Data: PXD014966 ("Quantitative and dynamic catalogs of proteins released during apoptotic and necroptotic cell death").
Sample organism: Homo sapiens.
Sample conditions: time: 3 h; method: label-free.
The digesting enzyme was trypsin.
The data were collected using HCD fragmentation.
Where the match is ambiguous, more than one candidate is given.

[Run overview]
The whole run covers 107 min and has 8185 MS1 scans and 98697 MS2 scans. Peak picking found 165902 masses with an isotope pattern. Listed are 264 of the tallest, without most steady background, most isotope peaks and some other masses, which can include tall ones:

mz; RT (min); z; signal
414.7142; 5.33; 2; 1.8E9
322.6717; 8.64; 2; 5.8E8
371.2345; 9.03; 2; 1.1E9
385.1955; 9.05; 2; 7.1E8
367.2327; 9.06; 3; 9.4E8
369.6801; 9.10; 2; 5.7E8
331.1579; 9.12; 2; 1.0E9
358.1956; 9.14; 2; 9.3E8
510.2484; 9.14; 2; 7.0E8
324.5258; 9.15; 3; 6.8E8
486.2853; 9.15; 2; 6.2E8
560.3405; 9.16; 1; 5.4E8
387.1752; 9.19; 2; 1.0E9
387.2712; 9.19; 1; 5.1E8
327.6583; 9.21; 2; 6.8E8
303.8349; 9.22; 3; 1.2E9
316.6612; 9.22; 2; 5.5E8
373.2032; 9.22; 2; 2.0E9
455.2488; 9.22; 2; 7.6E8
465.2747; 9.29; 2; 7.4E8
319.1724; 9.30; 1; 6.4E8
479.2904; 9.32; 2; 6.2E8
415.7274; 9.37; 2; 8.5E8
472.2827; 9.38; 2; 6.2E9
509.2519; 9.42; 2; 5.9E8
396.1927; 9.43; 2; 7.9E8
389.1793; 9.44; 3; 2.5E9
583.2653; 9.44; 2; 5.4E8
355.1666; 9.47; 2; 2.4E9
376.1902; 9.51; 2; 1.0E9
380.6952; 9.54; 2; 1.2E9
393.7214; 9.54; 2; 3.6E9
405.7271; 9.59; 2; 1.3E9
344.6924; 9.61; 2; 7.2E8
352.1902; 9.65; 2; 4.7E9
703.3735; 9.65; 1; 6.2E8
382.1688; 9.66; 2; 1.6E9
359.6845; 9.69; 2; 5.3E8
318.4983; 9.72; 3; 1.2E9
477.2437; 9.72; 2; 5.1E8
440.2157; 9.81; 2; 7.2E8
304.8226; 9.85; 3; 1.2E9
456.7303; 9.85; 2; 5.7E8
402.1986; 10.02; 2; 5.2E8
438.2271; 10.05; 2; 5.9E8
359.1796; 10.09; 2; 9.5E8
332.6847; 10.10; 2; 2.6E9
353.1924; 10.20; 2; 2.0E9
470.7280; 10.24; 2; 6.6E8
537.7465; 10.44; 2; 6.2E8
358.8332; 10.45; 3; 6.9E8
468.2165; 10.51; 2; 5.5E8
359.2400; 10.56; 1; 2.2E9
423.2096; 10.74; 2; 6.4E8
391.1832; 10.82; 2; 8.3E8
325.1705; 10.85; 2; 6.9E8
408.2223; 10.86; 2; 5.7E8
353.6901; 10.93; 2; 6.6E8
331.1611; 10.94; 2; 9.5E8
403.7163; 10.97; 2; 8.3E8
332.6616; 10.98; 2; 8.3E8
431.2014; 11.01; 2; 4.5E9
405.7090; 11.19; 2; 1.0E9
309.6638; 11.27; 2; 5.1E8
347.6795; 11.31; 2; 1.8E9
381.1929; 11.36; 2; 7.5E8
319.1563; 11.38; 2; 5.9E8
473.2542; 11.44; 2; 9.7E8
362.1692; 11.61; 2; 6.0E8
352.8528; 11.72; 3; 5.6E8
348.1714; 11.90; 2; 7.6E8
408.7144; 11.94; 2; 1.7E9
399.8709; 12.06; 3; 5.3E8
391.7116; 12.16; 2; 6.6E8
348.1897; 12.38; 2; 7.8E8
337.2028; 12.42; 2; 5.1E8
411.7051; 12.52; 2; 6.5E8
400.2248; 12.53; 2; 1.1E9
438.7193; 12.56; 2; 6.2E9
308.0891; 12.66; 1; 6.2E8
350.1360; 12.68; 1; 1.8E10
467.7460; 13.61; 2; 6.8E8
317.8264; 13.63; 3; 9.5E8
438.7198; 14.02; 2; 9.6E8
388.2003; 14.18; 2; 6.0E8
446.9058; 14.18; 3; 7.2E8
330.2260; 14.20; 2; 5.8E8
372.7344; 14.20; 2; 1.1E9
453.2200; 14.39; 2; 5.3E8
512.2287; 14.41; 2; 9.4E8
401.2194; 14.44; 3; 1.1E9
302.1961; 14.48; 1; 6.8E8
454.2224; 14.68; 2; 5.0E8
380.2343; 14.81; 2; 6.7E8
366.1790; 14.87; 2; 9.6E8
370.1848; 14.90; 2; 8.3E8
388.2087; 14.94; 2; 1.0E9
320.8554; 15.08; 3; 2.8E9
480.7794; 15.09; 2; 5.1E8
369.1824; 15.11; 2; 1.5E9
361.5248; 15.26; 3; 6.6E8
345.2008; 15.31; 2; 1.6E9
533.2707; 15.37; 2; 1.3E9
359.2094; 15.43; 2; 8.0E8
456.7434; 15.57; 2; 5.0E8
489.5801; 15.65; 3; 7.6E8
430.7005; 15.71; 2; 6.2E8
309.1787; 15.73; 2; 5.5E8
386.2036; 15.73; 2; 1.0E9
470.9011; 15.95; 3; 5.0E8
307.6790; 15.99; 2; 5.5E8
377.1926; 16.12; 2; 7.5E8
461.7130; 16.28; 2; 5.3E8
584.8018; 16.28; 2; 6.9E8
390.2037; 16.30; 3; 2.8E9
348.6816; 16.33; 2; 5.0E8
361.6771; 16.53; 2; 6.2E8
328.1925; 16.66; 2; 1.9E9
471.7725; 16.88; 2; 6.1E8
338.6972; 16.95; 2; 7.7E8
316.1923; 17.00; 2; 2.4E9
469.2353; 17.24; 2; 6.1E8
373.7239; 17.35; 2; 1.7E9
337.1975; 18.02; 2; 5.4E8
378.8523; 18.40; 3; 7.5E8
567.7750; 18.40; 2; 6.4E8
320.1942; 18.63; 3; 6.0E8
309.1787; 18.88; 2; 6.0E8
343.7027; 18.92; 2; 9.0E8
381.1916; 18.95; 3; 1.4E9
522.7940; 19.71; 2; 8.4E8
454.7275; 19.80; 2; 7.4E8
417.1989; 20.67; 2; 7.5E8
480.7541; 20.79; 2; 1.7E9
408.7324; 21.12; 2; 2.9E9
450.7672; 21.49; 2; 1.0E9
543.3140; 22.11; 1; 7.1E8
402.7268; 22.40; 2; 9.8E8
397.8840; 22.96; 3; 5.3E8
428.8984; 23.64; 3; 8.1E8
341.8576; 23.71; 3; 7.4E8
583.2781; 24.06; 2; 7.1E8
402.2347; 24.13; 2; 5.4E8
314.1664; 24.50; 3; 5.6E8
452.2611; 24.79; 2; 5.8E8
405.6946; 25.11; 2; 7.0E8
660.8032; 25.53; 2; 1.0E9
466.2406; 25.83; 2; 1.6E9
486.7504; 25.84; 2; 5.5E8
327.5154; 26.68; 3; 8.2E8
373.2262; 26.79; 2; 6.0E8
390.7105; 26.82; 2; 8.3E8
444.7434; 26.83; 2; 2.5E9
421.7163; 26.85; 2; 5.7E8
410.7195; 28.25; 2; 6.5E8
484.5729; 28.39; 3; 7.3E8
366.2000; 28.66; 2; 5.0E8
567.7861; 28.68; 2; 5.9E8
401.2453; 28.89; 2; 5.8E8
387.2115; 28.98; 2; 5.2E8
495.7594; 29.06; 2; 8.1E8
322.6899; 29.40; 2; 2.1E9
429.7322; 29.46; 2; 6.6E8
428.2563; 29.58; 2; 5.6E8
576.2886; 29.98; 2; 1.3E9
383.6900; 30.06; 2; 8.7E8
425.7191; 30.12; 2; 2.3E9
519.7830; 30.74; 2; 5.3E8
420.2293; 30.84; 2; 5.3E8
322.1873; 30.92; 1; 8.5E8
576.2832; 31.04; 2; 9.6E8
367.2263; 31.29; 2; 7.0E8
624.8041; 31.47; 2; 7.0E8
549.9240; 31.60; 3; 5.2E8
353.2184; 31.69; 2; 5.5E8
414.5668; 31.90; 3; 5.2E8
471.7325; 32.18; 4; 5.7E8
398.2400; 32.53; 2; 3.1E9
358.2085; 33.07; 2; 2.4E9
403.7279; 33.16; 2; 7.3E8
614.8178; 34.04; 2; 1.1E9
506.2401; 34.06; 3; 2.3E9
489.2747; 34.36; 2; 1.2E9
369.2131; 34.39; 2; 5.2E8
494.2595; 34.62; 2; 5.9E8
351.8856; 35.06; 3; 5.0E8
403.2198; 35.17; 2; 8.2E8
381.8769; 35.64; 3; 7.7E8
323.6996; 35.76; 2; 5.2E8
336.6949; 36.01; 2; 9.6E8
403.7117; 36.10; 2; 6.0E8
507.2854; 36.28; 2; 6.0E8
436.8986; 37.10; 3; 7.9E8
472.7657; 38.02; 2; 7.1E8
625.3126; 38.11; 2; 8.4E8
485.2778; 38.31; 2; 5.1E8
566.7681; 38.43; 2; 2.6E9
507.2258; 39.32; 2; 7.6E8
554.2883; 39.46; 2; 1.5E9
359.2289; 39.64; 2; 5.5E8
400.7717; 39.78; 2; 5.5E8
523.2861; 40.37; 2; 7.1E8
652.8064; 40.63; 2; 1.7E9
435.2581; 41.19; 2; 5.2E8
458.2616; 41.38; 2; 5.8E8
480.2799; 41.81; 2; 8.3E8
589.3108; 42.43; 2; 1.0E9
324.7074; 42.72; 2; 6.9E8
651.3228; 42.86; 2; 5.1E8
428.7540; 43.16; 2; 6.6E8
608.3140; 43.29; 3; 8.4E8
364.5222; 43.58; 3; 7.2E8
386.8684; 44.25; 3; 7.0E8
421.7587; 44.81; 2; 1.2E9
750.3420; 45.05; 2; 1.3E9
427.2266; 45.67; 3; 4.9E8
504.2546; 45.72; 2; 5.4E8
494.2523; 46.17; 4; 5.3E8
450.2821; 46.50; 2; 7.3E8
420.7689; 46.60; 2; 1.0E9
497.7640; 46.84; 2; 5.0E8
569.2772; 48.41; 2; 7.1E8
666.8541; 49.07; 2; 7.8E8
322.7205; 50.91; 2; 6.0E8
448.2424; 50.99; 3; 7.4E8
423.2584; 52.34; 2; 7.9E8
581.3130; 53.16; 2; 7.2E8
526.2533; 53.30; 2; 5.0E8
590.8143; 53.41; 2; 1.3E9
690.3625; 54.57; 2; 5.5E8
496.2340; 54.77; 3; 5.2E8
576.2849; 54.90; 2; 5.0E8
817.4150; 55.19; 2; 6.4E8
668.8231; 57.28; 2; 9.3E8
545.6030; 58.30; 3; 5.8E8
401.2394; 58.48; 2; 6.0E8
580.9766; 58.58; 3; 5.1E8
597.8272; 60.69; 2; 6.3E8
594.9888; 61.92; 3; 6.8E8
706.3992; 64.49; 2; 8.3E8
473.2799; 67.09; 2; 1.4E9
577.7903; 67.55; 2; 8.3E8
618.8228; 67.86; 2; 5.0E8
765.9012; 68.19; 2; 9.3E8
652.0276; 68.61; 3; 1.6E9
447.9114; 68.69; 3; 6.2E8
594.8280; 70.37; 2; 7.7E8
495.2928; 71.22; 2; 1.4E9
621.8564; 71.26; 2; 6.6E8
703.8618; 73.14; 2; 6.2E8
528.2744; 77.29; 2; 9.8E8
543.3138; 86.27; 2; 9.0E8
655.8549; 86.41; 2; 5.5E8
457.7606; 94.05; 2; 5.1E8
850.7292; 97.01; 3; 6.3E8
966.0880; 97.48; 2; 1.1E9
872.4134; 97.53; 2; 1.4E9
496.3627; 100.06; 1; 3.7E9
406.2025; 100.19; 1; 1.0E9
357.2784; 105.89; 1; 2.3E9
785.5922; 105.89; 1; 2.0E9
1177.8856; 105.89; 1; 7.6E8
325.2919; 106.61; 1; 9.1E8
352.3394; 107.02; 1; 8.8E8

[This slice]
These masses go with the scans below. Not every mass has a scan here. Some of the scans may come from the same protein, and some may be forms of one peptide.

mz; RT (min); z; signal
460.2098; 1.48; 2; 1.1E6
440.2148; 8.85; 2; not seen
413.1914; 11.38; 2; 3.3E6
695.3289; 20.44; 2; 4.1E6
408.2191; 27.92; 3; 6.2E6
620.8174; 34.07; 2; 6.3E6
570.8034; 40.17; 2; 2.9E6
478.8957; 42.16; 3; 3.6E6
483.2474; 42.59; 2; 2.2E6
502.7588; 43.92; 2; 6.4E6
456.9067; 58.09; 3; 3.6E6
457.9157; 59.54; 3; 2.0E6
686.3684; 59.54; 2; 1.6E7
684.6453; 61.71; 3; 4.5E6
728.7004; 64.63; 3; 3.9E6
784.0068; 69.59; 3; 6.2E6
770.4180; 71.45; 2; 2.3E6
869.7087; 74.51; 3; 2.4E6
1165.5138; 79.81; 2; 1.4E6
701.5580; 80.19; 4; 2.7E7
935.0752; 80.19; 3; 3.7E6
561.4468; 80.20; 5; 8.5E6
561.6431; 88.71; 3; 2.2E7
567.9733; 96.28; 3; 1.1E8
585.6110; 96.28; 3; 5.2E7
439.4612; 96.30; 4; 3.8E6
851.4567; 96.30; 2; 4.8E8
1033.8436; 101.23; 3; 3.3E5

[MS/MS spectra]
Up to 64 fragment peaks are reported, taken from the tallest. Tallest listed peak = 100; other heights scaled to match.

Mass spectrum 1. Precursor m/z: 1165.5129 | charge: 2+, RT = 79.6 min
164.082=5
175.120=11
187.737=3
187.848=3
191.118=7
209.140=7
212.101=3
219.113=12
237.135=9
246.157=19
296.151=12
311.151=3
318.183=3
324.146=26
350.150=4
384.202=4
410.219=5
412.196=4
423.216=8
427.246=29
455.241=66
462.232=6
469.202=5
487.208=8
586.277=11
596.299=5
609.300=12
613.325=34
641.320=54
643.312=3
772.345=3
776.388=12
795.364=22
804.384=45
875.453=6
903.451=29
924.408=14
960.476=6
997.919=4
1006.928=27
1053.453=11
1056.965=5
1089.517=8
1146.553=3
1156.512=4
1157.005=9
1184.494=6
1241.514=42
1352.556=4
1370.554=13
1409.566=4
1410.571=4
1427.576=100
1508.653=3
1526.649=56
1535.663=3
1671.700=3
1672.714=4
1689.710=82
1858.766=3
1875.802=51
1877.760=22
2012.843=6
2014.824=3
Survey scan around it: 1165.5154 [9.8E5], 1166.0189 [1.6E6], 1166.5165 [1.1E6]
Identified fragments: {"y1": 175.120, "y2": 246.157, "y4": 462.232, "y5": 609.300, "y7": 795.364, "y8": 924.408, "y9": 1053.453, "y10": 1184.494, "y11": 1241.514, "y12": 1370.554, "y13": 1427.576, "y14": 1526.649, "y15": 1689.710, "y16": 1875.802, "y17": 2012.843, "y17(2+)": 1006.928, "b2": 219.113, "b3": 318.183, "b4": 455.241, "b5": 641.320, "b6": 804.384, "b7": 903.451, "b8": 960.476, "b9": 1089.517, "b13": 1535.663, "y12-H2O": 1352.556, "y13-H2O": 1409.566, "y15-H2O": 1671.700, "y16-NH3": 1858.766, "y17-H2O(2+)": 997.919, "a2": 191.118, "a4": 427.246, "a5": 613.325, "a6": 776.388, "a7": 875.453, "precursor-H2O(2+)": 1156.512, "precursor-NH3(2+)": 1157.005, "internal VH-CO": 209.140, "internal VH": 237.135, "internal HW-CO": 296.151, "internal HW": 324.146, "internal WY": 350.150, "internal FVH": 384.202, "internal VHW": 423.216, "internal HWY": 487.208, "internal VHWY": 586.277, "y13-H2O M+1": 1410.571, "y15-H2O M+1": 1672.714}
Leading candidate: AFVHWYVGEGMEEGEFSEAR (99%)

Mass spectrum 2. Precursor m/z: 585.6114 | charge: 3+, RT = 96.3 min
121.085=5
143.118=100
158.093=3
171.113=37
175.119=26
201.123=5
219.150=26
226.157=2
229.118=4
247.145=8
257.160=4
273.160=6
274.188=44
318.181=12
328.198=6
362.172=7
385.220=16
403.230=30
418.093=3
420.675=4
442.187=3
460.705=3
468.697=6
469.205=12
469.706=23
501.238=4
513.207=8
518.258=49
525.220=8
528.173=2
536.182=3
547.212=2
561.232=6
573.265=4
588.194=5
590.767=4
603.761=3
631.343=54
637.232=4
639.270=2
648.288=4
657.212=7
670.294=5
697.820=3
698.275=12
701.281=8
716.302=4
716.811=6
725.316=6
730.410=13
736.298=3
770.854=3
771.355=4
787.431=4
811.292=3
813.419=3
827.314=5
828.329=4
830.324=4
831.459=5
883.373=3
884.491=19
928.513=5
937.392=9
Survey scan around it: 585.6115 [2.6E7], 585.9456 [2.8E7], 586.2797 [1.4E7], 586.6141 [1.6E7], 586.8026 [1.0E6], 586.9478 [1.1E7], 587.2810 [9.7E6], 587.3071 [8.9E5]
Identified fragments: {"y1": 175.119, "y2": 274.188, "y3": 403.230, "y4": 518.258, "y5": 631.343, "y6": 730.410, "y7": 831.459, "y8": 928.513, "b2": 171.113, "b3": 318.181, "b6": 698.275, "b7": 827.314, "y1-NH3": 158.093, "y2-NH3": 257.160, "y3-H2O": 385.220, "a2": 143.118, "internal TV": 201.123, "internal VF-CO": 219.150, "internal ID": 229.118, "internal VF": 247.145}
Leading candidate: AVFVDLEPTVIDEVR, carrying an iron(III) ion in place of three protons (+52.911 Da) at an undetermined site (90%)

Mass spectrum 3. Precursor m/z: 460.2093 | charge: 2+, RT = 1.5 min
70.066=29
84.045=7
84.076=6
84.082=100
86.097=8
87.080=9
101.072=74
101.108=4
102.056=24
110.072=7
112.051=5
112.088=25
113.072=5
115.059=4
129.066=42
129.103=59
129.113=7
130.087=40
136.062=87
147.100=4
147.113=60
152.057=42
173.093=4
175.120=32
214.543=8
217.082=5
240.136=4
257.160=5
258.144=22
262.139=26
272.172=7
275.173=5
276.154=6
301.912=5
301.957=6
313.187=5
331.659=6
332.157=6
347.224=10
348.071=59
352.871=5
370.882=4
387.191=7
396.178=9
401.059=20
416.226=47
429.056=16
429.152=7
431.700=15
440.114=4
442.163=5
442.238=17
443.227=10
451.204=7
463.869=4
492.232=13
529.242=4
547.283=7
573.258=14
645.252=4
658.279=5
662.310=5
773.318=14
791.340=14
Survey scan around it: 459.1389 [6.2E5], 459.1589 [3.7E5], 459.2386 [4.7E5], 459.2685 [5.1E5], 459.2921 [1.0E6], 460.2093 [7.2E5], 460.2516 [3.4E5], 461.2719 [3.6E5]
Identified fragments: {"y1": 147.113, "y2": 262.139, "y4": 547.283, "y5": 662.310, "y5(2+)": 331.659, "y6": 791.340, "y6(2+)": 396.178, "y7(2+)": 431.700, "b2": 129.066, "b5": 529.242, "b6": 658.279, "b7": 773.318, "y1-H2O": 129.103, "y1-NH3": 130.087, "a2": 101.072, "precursor-H2O(2+)": 451.204, "imm(E-H2O)": 84.045, "imm(K-NH3)": 84.082, "imm(K)": 101.108, "imm(E)": 102.056, "imm(R-NH3)": 112.088, "imm(R)": 129.113}
Leading candidate: GAEDREDK (99%)

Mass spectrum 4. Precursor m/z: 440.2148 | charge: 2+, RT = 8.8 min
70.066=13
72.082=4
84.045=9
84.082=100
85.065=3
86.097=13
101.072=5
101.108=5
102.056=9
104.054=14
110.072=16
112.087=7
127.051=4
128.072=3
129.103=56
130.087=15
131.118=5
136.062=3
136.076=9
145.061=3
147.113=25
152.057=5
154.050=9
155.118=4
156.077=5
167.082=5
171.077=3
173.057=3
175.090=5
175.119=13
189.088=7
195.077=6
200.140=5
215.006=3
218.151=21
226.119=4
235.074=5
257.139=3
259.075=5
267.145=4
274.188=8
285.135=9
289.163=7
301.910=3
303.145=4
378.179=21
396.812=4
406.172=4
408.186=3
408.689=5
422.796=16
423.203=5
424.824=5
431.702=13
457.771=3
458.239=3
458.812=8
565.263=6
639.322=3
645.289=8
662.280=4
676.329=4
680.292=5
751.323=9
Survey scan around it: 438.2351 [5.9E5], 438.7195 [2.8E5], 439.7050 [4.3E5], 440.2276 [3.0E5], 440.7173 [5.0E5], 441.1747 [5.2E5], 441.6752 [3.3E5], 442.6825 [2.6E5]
Identified fragments: {"y1": 147.113, "y2": 218.151, "y5": 565.263, "y6": 680.292, "y7": 751.323, "b2": 200.140, "b6": 662.280, "y1-H2O": 129.103, "y1-NH3": 130.087, "a1": 101.108, "precursor-NH3(2+)": 431.702, "imm(E-H2O)": 84.045, "imm(K-NH3)": 84.082, "imm(E)": 102.056, "imm(M)": 104.054}
Leading candidate: KADSMEAK (99%)

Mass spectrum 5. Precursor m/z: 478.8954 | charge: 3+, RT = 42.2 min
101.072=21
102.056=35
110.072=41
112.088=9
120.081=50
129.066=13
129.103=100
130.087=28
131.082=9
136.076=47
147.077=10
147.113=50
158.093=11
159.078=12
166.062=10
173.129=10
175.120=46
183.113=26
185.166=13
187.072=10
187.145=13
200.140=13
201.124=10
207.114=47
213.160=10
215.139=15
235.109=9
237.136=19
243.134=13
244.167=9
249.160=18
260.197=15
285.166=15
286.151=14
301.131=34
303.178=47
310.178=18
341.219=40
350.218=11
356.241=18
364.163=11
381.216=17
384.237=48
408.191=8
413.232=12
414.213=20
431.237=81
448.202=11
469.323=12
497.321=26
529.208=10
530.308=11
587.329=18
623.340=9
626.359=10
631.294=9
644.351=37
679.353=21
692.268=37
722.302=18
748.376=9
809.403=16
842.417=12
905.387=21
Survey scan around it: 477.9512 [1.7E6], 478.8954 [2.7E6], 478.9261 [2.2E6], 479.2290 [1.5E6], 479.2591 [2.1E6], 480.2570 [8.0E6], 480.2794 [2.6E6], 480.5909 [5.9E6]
Identified fragments: {"y1": 175.120, "y3": 303.178, "y4": 431.237, "y5": 530.308, "y6": 587.329, "y7": 644.351, "b2": 301.131, "b3": 448.202, "b5": 692.268, "b8": 905.387, "y1-NH3": 158.093, "y3-H2O": 285.166, "y3-NH3": 286.151, "y4-NH3": 414.213, "internal HFED": 529.208, "imm(Q)": 101.072, "imm(E)": 102.056, "imm(H)": 110.072, "imm(R-NH3)": 112.088, "imm(F)": 120.081, "imm(Y)": 136.076}
Leading candidate: YHFEDVGGVQGAR (99%)

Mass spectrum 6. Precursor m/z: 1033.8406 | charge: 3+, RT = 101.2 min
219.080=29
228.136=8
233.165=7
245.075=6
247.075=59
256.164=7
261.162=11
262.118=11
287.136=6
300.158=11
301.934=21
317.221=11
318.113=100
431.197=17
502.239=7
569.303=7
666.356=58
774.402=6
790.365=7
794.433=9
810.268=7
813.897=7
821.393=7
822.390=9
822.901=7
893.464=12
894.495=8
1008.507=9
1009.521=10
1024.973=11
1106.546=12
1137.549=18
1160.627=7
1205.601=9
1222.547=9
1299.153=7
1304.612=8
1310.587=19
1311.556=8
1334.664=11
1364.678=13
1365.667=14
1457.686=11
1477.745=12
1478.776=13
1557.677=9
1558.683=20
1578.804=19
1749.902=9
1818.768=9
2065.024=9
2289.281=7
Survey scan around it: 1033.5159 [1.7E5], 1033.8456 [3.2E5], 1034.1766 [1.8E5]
Identified fragments: none made
Leading candidate: none found

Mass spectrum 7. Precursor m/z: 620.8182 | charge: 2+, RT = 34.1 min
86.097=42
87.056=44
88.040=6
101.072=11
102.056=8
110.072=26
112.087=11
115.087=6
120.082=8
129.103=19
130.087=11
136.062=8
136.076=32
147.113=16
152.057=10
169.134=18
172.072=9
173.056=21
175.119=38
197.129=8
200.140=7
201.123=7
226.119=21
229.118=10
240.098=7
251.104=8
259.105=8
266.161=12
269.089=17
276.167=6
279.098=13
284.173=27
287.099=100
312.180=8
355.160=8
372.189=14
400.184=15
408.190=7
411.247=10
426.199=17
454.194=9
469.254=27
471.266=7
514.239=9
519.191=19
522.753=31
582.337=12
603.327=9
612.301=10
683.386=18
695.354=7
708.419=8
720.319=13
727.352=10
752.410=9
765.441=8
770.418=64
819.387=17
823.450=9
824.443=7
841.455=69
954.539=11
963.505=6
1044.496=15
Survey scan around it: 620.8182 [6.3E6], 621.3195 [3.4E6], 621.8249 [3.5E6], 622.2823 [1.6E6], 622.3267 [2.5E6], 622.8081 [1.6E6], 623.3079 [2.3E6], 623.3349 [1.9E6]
Identified fragments: {"y1": 147.113, "y2": 284.173, "y4": 469.254, "y5": 582.337, "y6": 683.386, "y7": 770.418, "y8": 841.455, "y9": 954.539, "b2": 173.056, "b3": 287.099, "b4": 400.184, "y1-H2O": 129.103, "y1-NH3": 130.087, "y2-H2O": 266.161, "y7-H2O": 752.410, "y8-H2O": 823.450, "b3-H2O": 269.089, "b5-NH3": 454.194, "a1": 88.040, "a3": 259.105, "a4": 372.189, "precursor-NH3(2+)": 612.301, "internal GN": 172.072, "imm(L/I)": 86.097, "imm(N)": 87.056, "imm(Q)": 101.072, "imm(H)": 110.072}
Leading candidate: DGNLASTLGQHK (99%)

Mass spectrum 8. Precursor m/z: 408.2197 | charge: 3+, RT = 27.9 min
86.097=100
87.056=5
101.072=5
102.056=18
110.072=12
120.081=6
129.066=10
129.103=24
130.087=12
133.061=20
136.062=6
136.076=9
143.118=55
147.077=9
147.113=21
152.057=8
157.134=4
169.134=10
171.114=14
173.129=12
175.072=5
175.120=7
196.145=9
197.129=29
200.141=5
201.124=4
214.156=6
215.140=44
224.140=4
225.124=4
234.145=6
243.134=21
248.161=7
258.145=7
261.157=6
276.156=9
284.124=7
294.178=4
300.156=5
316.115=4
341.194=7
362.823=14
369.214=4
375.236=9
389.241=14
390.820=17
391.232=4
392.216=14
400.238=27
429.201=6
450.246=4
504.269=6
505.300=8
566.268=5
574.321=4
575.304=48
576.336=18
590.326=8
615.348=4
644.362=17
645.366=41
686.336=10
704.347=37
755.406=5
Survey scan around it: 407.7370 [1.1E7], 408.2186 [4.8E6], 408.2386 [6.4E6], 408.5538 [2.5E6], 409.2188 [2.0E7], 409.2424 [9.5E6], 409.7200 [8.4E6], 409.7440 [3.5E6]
Identified fragments: {"y1": 147.113, "y3": 341.194, "y7": 755.406, "b2": 175.072, "y1-H2O": 129.103, "y1-NH3": 130.087, "a2": 147.077, "imm(H)": 110.072}
Leading candidate: SSPPVVDTVHGK (30%); or LQDKNSFLEK as its M+1 isotope (15%)
More than one peptide fits the precursor and some of the fragments.

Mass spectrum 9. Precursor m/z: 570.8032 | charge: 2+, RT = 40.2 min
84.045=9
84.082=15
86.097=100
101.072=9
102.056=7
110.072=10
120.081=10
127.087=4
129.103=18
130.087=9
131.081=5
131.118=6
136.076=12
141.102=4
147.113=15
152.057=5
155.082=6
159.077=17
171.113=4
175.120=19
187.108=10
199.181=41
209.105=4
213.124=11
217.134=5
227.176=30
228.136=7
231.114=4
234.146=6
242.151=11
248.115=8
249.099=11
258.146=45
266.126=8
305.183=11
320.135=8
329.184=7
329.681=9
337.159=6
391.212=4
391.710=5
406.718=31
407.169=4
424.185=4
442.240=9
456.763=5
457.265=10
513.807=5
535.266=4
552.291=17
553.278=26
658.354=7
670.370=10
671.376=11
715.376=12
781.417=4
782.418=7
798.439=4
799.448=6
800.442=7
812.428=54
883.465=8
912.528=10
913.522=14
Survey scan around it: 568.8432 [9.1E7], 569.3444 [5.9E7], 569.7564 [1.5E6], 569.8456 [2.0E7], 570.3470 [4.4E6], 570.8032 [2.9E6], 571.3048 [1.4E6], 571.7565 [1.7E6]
Identified fragments: {"y1": 175.120, "y6": 658.354, "y6(2+)": 329.681, "y7": 715.376, "y8": 812.428, "y8(2+)": 406.718, "y9": 883.465, "y9(2+)": 442.240, "b2": 159.077, "b3": 258.146, "b4": 329.184, "a2": 131.081, "internal PG-CO": 127.087, "internal PG": 155.082, "internal AV": 171.113, "internal AVA": 242.151, "imm(L/I)": 86.097}
Leading candidate: SAVAPGPSALDR (99%)

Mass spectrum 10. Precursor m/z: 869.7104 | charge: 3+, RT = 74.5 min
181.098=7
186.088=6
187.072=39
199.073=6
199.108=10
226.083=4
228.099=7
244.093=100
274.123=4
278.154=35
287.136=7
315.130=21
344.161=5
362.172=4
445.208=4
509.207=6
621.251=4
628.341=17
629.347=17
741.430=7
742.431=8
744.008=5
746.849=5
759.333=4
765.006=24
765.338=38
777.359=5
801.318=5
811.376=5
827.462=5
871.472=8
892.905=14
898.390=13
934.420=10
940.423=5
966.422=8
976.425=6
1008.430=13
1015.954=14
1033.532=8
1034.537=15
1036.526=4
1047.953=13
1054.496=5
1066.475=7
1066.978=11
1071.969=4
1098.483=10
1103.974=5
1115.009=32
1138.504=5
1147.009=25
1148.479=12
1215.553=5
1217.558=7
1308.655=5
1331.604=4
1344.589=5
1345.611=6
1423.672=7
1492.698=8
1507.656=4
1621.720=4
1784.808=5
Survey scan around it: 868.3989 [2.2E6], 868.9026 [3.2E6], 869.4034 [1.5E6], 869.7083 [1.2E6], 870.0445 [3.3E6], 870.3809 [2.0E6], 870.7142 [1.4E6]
Identified fragments: {"y2": 278.154, "y8": 898.390, "y9": 1054.496, "y10": 1217.558, "y11": 1345.611, "y12": 1492.698, "y12(2+)": 746.849, "y13": 1621.720, "y13(2+)": 811.376, "y14": 1784.808, "y14(2+)": 892.905, "y15(2+)": 966.422, "y16(2+)": 1047.953, "y17(2+)": 1098.483, "y18(2+)": 1147.009, "b2": 187.072, "b3": 244.093, "b4": 315.130, "y15-CH4SO(2+)": 934.420, "y16-CH4SO(2+)": 1015.954, "y17-CH4SO(2+)": 1066.475, "y18-CH4SO(2+)": 1115.009, "y18-NH3(2+)": 1138.504, "b3-H2O": 226.083, "b8-CH4SO": 759.333, "a4": 287.136, "internal PT-H2O": 181.098, "internal PT": 199.108, "internal PTY-H2O": 344.161, "internal PTY": 362.172, "internal PTYM(ox)": 509.207, "internal PSFSSD": 621.251, "internal PTYM(ox)YE": 801.318, "y17-CH4SO(2+) M+1": 1066.978}
Leading candidate: DAGAPTYM(ox)YEFQYRPSFSSDMK (99%)

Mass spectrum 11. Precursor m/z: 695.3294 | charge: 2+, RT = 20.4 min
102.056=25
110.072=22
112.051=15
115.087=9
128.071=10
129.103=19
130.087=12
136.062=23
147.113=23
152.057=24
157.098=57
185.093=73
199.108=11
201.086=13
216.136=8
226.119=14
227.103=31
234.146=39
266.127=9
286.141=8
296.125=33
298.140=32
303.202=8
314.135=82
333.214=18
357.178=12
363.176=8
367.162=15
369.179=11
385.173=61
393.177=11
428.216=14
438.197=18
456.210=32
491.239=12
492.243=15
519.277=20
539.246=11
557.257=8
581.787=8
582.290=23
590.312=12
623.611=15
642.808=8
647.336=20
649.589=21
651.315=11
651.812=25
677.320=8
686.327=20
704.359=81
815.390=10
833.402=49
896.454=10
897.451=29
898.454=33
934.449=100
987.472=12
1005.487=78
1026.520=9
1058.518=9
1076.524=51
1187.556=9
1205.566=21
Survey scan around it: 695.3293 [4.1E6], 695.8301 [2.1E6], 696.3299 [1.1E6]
Identified fragments: {"y1": 147.113, "y2": 234.146, "y3": 333.214, "y5": 519.277, "y6": 590.312, "y7": 647.336, "y8": 704.359, "y9": 833.402, "y10": 934.449, "y11": 1005.487, "y12": 1076.524, "y13": 1205.566, "y14(2+)": 651.812, "b2": 185.093, "b3": 314.135, "b4": 385.173, "b5": 456.210, "b6": 557.257, "y1-H2O": 129.103, "y1-NH3": 130.087, "y2-H2O": 216.136, "y9-H2O": 815.390, "y11-H2O": 987.472, "y12-H2O": 1058.518, "y13-H2O": 1187.556, "y14-H2O(2+)": 642.808, "b3-H2O": 296.125, "b4-H2O": 367.162, "b5-H2O": 438.197, "b6-H2O": 539.246, "a2": 157.098, "a3": 286.141, "a4": 357.178, "a5": 428.216, "precursor-H2O(2+)": 686.327, "internal PE-CO": 199.108, "internal EA": 201.086, "internal PE": 227.103, "internal PEA": 298.140, "internal PEAA": 369.179, "imm(E)": 102.056}
Leading candidate: SPEAATEGGAGEVSK (99%)

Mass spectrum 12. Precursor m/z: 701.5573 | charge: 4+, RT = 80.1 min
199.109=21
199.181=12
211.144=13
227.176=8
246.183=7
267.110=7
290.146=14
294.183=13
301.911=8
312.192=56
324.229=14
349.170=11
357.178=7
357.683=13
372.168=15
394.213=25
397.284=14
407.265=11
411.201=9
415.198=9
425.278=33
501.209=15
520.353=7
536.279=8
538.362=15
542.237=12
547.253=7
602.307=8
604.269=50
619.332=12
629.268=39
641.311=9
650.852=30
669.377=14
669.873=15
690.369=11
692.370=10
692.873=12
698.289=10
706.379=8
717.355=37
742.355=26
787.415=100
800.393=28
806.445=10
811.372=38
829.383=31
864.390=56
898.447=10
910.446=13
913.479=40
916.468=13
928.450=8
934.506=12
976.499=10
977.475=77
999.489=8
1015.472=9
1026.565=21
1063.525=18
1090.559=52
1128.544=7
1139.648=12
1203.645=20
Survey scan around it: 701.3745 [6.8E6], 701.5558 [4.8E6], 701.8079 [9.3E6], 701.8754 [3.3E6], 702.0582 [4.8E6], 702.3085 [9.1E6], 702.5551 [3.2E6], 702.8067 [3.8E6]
Identified fragments: {"y2": 246.183, "y5": 619.332, "y6": 690.369, "y7": 787.415, "y7(2+)": 394.213, "y8": 916.468, "y9": 1063.525, "b3": 372.168, "b4": 501.209, "b5": 629.268, "b6": 742.355, "b7": 829.383, "b7(2+)": 415.198, "b8": 928.450, "b9": 999.489, "b12(2+)": 698.289, "y5-NH3": 602.307, "y8-H2O": 898.447, "b7-H2O": 811.372, "b8-H2O": 910.446, "internal PANQ": 411.201, "internal PANQM": 542.237, "internal PANQMV": 641.311}
Leading candidate: AYHEQLSVAEITNAC(cam)FEPANQMVK with an iron(III) ion in place of three protons (+52.911 Da); the site is not settled (90%)

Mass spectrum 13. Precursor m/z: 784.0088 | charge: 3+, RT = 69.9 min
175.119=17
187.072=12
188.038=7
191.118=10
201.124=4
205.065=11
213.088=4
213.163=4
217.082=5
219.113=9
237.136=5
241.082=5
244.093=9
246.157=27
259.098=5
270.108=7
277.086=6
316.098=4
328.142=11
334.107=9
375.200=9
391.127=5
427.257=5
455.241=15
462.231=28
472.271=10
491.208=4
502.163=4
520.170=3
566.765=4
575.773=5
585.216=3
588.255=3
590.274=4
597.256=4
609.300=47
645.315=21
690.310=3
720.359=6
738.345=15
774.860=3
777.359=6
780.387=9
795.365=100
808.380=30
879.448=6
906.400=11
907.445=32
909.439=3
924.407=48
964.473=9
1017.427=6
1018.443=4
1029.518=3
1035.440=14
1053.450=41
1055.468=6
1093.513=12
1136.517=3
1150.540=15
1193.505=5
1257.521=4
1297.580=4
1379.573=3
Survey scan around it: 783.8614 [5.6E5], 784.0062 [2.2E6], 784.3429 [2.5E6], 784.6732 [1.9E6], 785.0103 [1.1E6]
Against scan 1, the neutral mass is about 19.99 Da heavier. Shared peaks include that scan's b4, y1, y2, y4, y5, y7, y8 and y9.
Identified fragments: {"y1": 175.119, "y2": 246.157, "y3": 375.200, "y4": 462.231, "y5": 609.300, "y6": 738.345, "y7": 795.365, "y8": 924.407, "y9": 1053.450, "b2": 219.113, "b4": 455.241, "b5": 645.315, "b6": 808.380, "b7": 907.445, "b8": 964.473, "b9": 1093.513, "b10": 1150.540, "b10(2+)": 575.773, "b11": 1297.580, "y7-H2O": 777.359, "y8-H2O": 906.400, "y9-H2O": 1035.440, "y11-CH4SO": 1193.505, "y13-CH4SO": 1379.573, "b10-H2O(2+)": 566.765, "a2": 191.118, "a6": 780.387, "a7": 879.448, "internal GE": 187.072, "internal GM(ox)": 205.065, "internal SE": 217.082, "internal VH": 237.136, "internal GEG": 244.093, "internal M(ox)E": 277.086, "internal EGM(ox)-H2O": 316.098, "internal HW(kyn)": 328.142, "internal EGM(ox)": 334.107, "internal GEGM(ox)": 391.127, "internal HW(kyn)Y": 491.208, "internal VHW(kyn)Y": 590.274}
Leading candidate: AFVHW(kyn)YVGEGM(ox)EEGEFSEAR (90%)

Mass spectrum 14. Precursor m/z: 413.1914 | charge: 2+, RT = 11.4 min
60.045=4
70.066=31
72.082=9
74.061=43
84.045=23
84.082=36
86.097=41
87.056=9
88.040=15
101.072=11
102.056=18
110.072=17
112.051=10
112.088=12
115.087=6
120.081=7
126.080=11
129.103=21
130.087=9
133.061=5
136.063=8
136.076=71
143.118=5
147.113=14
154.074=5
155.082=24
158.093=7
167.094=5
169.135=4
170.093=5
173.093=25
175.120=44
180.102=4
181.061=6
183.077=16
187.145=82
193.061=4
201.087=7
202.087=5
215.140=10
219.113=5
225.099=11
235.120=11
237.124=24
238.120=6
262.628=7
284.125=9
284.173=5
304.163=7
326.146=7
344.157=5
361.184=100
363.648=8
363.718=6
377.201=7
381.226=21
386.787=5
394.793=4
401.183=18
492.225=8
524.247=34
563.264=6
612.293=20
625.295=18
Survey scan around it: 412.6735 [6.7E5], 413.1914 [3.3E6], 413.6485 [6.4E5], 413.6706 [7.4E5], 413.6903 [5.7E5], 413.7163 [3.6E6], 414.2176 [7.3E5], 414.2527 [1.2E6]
Identified fragments: {"y1": 175.120, "y2": 304.163, "y3": 361.184, "y4": 524.247, "y4(2+)": 262.628, "y5": 625.295, "b2": 201.087, "y1-NH3": 158.093, "y3-NH3": 344.157, "b2-H2O": 183.077, "b3-H2O": 284.125, "a1": 102.056, "a2": 173.093, "imm(T)": 74.061, "imm(E-H2O)": 84.045, "imm(R-NH3)": 112.088, "imm(Y)": 136.076}
Leading candidate: EATYGER (98%)

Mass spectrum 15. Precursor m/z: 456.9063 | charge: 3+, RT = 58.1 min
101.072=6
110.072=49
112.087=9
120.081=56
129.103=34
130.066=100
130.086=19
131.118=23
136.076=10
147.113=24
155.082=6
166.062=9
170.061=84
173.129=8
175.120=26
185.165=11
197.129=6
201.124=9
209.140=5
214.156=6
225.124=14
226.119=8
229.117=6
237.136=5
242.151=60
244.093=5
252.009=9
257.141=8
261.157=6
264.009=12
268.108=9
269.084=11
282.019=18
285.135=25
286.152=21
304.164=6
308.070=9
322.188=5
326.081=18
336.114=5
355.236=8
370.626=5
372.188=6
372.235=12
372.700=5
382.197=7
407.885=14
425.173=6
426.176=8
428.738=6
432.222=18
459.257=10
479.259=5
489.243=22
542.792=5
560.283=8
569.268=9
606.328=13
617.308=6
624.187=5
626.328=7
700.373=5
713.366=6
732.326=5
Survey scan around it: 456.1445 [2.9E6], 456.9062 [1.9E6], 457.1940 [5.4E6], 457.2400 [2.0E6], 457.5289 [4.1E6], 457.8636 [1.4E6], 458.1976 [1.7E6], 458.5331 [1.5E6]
Identified fragments: {"y1": 147.113, "y5": 459.257, "y6": 606.328, "y8(2+)": 428.738, "y10(2+)": 542.792, "y11(3+)": 407.885, "b2": 285.135, "b5": 626.328, "b6(2+)": 382.197, "y1-H2O": 129.103, "y1-NH3": 130.086, "y2-NH3": 201.124, "a2": 257.141, "internal PGA": 226.119, "internal HVEL": 479.259, "imm(H)": 110.072, "imm(F)": 120.081}
Leading candidate: FHVELHFSPGAK (99%)

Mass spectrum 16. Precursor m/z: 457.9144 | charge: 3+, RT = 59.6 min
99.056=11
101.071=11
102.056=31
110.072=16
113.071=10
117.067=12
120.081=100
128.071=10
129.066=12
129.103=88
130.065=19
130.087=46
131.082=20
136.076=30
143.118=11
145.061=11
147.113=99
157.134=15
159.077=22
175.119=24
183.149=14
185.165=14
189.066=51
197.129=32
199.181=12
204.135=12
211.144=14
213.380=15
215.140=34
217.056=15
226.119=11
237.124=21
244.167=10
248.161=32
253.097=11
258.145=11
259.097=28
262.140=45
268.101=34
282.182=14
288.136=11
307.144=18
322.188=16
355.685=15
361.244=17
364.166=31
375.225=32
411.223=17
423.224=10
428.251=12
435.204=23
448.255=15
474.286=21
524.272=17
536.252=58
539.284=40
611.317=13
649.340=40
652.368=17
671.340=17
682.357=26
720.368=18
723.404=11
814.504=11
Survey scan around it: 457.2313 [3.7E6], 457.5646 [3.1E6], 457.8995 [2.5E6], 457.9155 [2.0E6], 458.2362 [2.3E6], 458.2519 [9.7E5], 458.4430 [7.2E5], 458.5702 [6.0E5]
Identified fragments: {"y1": 147.113, "y2": 307.144, "y3": 364.166, "y4": 435.204, "y5": 536.252, "y6": 649.340, "y7": 720.368, "b2": 211.144, "b3": 282.182, "b4": 411.223, "b5": 539.284, "b6": 652.368, "b7": 723.404, "y1-H2O": 129.103, "y1-NH3": 130.087, "a2": 183.149, "imm(Q)": 101.071, "imm(E)": 102.056}
Leading candidate: PLAEQIAITAGC(cam)K (99%)

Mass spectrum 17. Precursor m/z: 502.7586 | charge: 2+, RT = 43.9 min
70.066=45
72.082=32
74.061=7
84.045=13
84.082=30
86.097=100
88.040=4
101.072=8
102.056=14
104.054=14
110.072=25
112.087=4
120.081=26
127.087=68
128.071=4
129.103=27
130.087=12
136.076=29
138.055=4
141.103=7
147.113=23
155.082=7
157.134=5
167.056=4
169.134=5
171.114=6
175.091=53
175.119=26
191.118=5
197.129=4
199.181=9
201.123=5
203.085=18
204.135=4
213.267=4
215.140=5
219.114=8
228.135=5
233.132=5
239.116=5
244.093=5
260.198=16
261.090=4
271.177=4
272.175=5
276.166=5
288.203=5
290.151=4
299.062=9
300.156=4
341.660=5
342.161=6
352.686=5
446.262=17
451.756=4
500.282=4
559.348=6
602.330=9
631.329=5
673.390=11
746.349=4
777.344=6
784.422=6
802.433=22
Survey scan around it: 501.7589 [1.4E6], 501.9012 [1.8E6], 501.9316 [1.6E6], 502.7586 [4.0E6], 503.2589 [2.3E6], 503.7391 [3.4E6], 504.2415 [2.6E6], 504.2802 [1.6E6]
Identified fragments: {"y1": 147.113, "y2": 260.198, "y4": 446.262, "y5": 559.348, "y6": 673.390, "y7": 802.433, "b2": 203.085, "y1-H2O": 129.103, "y1-NH3": 130.087, "y7-H2O": 784.422, "a2": 175.091, "internal IGE": 300.156, "imm(E-H2O)": 84.045, "imm(K-NH3)": 84.082, "imm(L/I)": 86.097, "imm(E)": 102.056, "imm(M)": 104.054}
Leading candidate: AMENIGELK (99%)

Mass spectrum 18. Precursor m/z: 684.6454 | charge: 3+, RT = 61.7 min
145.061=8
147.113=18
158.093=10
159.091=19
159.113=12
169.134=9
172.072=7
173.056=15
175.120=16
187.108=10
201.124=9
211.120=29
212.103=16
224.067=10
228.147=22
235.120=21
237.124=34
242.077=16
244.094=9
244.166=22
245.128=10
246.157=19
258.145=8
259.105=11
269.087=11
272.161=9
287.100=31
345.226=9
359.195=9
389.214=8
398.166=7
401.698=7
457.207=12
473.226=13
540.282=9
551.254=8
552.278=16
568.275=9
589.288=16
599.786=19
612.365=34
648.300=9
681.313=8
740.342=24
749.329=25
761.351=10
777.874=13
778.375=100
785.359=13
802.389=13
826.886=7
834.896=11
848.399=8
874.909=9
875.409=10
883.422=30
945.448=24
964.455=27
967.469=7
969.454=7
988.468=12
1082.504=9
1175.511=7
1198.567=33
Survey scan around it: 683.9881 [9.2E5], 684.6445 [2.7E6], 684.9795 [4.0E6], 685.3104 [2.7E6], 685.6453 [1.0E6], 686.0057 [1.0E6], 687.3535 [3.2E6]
Identified fragments: {"y1": 147.113, "y3": 389.214, "y4": 552.278, "y6": 778.375, "y7": 964.455, "y9": 1198.567, "y9(2+)": 599.786, "y13(2+)": 777.874, "y14(2+)": 834.896, "y15(2+)": 883.422, "b2": 173.056, "b3": 287.100, "y2-NH3": 258.145, "y6-NH3": 761.351, "y15-NH3(2+)": 874.909, "b3-H2O": 269.087, "a2": 145.061, "a3": 259.105, "internal GN": 172.072, "internal NP": 212.103, "internal PH": 235.120, "internal GEG": 244.094, "internal PNGE": 398.166, "internal PNGEGL": 568.275, "imm(W)": 159.091, "y15-NH3(2+) M+1": 875.409}
Leading candidate: N(deam)GNPNGEGLPHWPEYNQK (75%); or NGN(deam)PNGEGLPHWPEYNQK (25%)
The site of the modification is ambiguous.

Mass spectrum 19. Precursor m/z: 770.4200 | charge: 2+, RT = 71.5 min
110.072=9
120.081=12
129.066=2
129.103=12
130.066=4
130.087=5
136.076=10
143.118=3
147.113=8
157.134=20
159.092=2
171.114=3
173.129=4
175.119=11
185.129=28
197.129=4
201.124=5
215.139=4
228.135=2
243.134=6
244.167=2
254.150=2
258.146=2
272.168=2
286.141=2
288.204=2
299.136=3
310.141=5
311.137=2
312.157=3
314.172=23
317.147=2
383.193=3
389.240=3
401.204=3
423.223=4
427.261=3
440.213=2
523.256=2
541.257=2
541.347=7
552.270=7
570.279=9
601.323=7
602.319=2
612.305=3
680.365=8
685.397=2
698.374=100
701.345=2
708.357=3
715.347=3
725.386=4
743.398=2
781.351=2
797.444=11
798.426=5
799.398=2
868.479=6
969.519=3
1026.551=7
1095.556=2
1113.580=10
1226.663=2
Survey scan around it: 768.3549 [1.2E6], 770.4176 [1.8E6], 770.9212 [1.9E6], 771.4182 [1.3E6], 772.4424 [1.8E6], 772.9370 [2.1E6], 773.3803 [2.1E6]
Identified fragments: {"y1": 147.113, "y3": 389.240, "y5": 601.323, "y6": 698.374, "y7": 797.444, "y8": 868.479, "y9": 969.519, "y10": 1026.551, "y11": 1113.580, "y12": 1226.663, "b2": 185.129, "b3": 314.172, "b4": 427.261, "b8": 743.398, "y1-H2O": 129.103, "y1-NH3": 130.087, "y2-H2O": 258.146, "y6-H2O": 680.365, "b8-H2O": 725.386, "a2": 157.134, "internal AV-CO": 143.118, "internal AV": 171.114, "internal LS-CO": 173.129, "internal VP": 197.129, "internal LS": 201.124, "internal LE-CO": 215.139, "internal LE": 243.134, "internal PPD": 310.141, "internal SGTA": 317.147, "internal PPDL": 423.223, "internal PPDLE": 552.270}
Leading candidate: ALELSGTAVPPDLEK (99%)

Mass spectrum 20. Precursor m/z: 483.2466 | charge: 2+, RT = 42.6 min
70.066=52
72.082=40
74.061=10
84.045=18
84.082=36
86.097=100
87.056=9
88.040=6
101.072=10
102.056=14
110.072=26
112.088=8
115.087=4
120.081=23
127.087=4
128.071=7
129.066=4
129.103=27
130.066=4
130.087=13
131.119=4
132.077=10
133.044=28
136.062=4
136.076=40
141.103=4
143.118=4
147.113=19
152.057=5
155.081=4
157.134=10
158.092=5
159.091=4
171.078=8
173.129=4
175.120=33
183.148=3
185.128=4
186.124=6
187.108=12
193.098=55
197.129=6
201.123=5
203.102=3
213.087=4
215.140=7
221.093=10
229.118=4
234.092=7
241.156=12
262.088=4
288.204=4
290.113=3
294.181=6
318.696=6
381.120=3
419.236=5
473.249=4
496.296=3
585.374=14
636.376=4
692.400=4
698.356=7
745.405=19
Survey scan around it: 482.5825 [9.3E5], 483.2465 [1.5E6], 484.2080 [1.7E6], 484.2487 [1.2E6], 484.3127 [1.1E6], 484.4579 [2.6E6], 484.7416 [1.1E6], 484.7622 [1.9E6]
Identified fragments: {"y1": 175.120, "y5": 585.374, "y6": 745.405, "b2": 221.093, "b3": 381.120, "y1-NH3": 158.092, "a2": 193.098, "internal C(cam)T-CO": 234.092, "internal C(cam)T": 262.088, "imm(P)": 70.066, "imm(V)": 72.082, "imm(T)": 74.061, "imm(L/I)": 86.097, "imm(R-NH3)": 112.088, "imm(C(cam))": 133.044, "imm(Y)": 136.076}
Leading candidate: GYC(cam)TPLVR (75%)

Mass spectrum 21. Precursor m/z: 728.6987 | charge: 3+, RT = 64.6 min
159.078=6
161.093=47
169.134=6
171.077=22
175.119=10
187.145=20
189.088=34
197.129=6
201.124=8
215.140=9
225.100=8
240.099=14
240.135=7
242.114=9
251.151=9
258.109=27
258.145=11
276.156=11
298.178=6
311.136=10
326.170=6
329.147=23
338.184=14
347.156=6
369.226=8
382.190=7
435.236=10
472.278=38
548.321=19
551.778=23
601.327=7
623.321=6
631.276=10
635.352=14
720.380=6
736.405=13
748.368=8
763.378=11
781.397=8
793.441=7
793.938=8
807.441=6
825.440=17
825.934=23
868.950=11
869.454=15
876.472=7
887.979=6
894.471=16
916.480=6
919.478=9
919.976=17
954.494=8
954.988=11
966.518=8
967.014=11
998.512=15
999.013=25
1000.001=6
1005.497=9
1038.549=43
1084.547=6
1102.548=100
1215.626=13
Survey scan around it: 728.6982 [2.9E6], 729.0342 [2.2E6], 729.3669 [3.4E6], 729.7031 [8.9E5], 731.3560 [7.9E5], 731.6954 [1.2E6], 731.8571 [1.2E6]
Identified fragments: {"y2": 276.156, "y4": 472.278, "y5": 601.327, "y6": 748.368, "y9": 1005.497, "y10": 1102.548, "y10(2+)": 551.778, "y11": 1215.626, "y15(2+)": 825.440, "y16(2+)": 868.950, "y17(2+)": 919.478, "y19(2+)": 998.512, "b2": 189.088, "b4": 347.156, "b19(2+)": 954.988, "y2-H2O": 258.145, "y10-CH4SO": 1038.549, "y10-H2O": 1084.547, "y15-CH4SO(2+)": 793.441, "b2-H2O": 171.077, "b3-H2O": 258.109, "b4-H2O": 329.147, "a2": 161.093, "internal SA": 159.078, "internal PV-CO": 169.134, "internal PV": 197.129, "internal IS": 201.124, "internal SH": 225.100, "internal PGS": 242.114, "internal HL": 251.151, "internal SPI": 298.178, "internal EPV": 326.170, "internal ISH": 338.184, "internal PISH": 435.236, "internal PISHL": 548.321, "internal PGSLM(ox)E": 631.276, "y15-CH4SO(2+) M+1": 793.938, "y16(2+) M+1": 869.454, "y17(2+) M+1": 919.976, "y19(2+) M+1": 999.013}
Leading candidate: TSSATSPISHLPGSLM(ox)EPVEK (99%)

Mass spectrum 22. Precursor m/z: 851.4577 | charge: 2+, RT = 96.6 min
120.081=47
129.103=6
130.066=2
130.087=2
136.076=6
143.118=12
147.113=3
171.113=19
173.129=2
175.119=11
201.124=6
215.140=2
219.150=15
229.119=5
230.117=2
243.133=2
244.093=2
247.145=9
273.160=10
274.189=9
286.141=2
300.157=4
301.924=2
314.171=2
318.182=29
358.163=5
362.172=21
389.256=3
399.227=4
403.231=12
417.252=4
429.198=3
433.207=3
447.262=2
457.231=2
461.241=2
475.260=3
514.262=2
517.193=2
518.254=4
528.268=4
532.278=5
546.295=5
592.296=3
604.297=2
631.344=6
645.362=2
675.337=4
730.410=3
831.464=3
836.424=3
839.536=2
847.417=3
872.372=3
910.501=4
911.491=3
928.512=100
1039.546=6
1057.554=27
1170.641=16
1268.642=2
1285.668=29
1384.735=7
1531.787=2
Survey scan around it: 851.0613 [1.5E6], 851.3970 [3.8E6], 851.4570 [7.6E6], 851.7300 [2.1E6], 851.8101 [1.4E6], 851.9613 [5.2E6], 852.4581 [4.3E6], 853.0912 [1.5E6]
Against scan 2, this peptide measures about 52.91 Da lighter. Recurring here: scan 2's y1, y2, y3, y4, y5, y6, y7 and y8. Shifted by that mass: scan 2's b6 to 645.362.
Identified fragments: {"y1": 175.119, "y2": 274.189, "y3": 403.231, "y4": 518.254, "y5": 631.344, "y6": 730.410, "y7": 831.464, "y8": 928.512, "y9": 1057.554, "y10": 1170.641, "y11": 1285.668, "y12": 1384.735, "b2": 171.113, "b3": 318.182, "b4": 417.252, "b5": 532.278, "b6": 645.362, "y8-H2O": 910.501, "y8-NH3": 911.491, "y9-H2O": 1039.546, "y11-NH3": 1268.642, "b5-H2O": 514.262, "a2": 143.118, "a4": 389.256, "internal TV-CO": 173.129, "internal TV": 201.124, "internal LE-CO": 215.140, "internal VF-CO": 219.150, "internal DL": 229.119, "internal LE": 243.133, "internal VF": 247.145, "internal DLE": 358.163, "internal FVD": 362.172, "internal VDLE": 457.231, "internal VFVD": 461.241, "internal FVDL": 475.260, "imm(F)": 120.081}
Leading candidate: AVFVDLEPTVIDEVR (99%)

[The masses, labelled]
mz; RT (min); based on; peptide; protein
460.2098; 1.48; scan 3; GAEDREDK; ARHGAP30
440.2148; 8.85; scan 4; KADSMEAK; ARHGAP30
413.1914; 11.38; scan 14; EATYGER; RRM2
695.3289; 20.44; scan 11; SPEAATEGGAGEVSK; ARHGAP30
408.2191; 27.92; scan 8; SSPPVVDTVHGK (only a guess); CES1, if the peptide is right
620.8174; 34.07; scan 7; DGNLASTLGQHK; TBL1XR1 (or a close relative)
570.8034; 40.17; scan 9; SAVAPGPSALDR; TBRG4
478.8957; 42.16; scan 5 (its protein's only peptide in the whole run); YHFEDVGGVQGAR; RANGRF (rests on one peptide)
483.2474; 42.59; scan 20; GYC(cam)TPLVR (uncertain); PPIP5K2, if the peptide is right
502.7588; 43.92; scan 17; AMENIGELK; DDX46
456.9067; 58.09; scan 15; FHVELHFSPGAK; PPIP5K2
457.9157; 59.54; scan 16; PLAEQIAITAGC(cam)K; CES1
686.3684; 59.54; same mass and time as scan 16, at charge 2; PLAEQIAITAGC(cam)K; CES1
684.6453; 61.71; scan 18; N(deam)GNPNGEGLPHWPEYNQK (site uncertain); CES1
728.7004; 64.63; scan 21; TSSATSPISHLPGSLM(ox)EPVEK; TBRG4
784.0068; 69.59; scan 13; AFVHW(kyn)YVGEGM(ox)EEGEFSEAR; TUBA1B (or a close relative)
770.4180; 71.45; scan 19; ALELSGTAVPPDLEK; DDX46
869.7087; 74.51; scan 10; DAGAPTYM(ox)YEFQYRPSFSSDMK; CES1
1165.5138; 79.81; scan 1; AFVHWYVGEGMEEGEFSEAR; TUBA1B (or a close relative)
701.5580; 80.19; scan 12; AYHEQLSVAEITNAC(cam)FEPANQMVK + an iron(III) ion in place of three protons (+52.911 Da) (site open); TUBA1B (or a close relative)
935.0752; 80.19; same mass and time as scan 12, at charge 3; AYHEQLSVAEITNAC(cam)FEPANQMVK and an iron(III) ion in place of three protons (+52.911 Da), position not fixed by the fragments; TUBA1B (or a close relative)
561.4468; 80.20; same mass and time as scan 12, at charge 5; AYHEQLSVAEITNAC(cam)FEPANQMVK and an iron(III) ion in place of three protons (+52.911 Da), position not fixed by the fragments; TUBA1B (or a close relative)
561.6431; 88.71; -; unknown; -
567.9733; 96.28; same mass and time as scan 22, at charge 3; AVFVDLEPTVIDEVR; TUBA1B (or a close relative)
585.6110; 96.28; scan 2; AVFVDLEPTVIDEVR with an iron(III) ion in place of three protons (+52.911 Da) (unlocalised); TUBA1B (or a close relative)
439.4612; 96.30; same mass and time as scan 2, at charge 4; AVFVDLEPTVIDEVR + an iron(III) ion in place of three protons (+52.911 Da) (site open); TUBA1B (or a close relative)
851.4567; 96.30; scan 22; AVFVDLEPTVIDEVR; TUBA1B (or a close relative)
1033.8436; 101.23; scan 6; unknown; -

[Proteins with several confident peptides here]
- Scans 1, 2, 12, 13 and 22: 3 peptides of Tubulin alpha-1B chain (TUBA1B, P68363). These scans cover residues 65-79, 281-304 and 403-422 of its 451 residues. Each could also come from a close relative.
- Scans 3, 4 and 11: 3 peptides of Rho GTPase-activating protein 30 (ARHGAP30, Q7Z6I6). These scans cover residues 309-316, 725-732 and 822-836 of its 1101 residues.
- Scans 9 and 21: 2 peptides of FAST kinase domain-containing protein 4 (TBRG4, Q969Z0). These scans cover residues 40-60 and 476-487 of its 631 residues.
- Scans 10, 16 and 18: 3 peptides of Liver carboxylesterase 1 (CES1, P23141). These scans cover residues 263-275, 439-460 and 506-523 of its 567 residues. Scan 8 may belong here too.
- Scans 17 and 19: 2 peptides of Probable ATP-dependent RNA helicase DDX46 (DDX46, Q7L014). These scans cover residues 178-186 and 737-751 of its 1031 residues.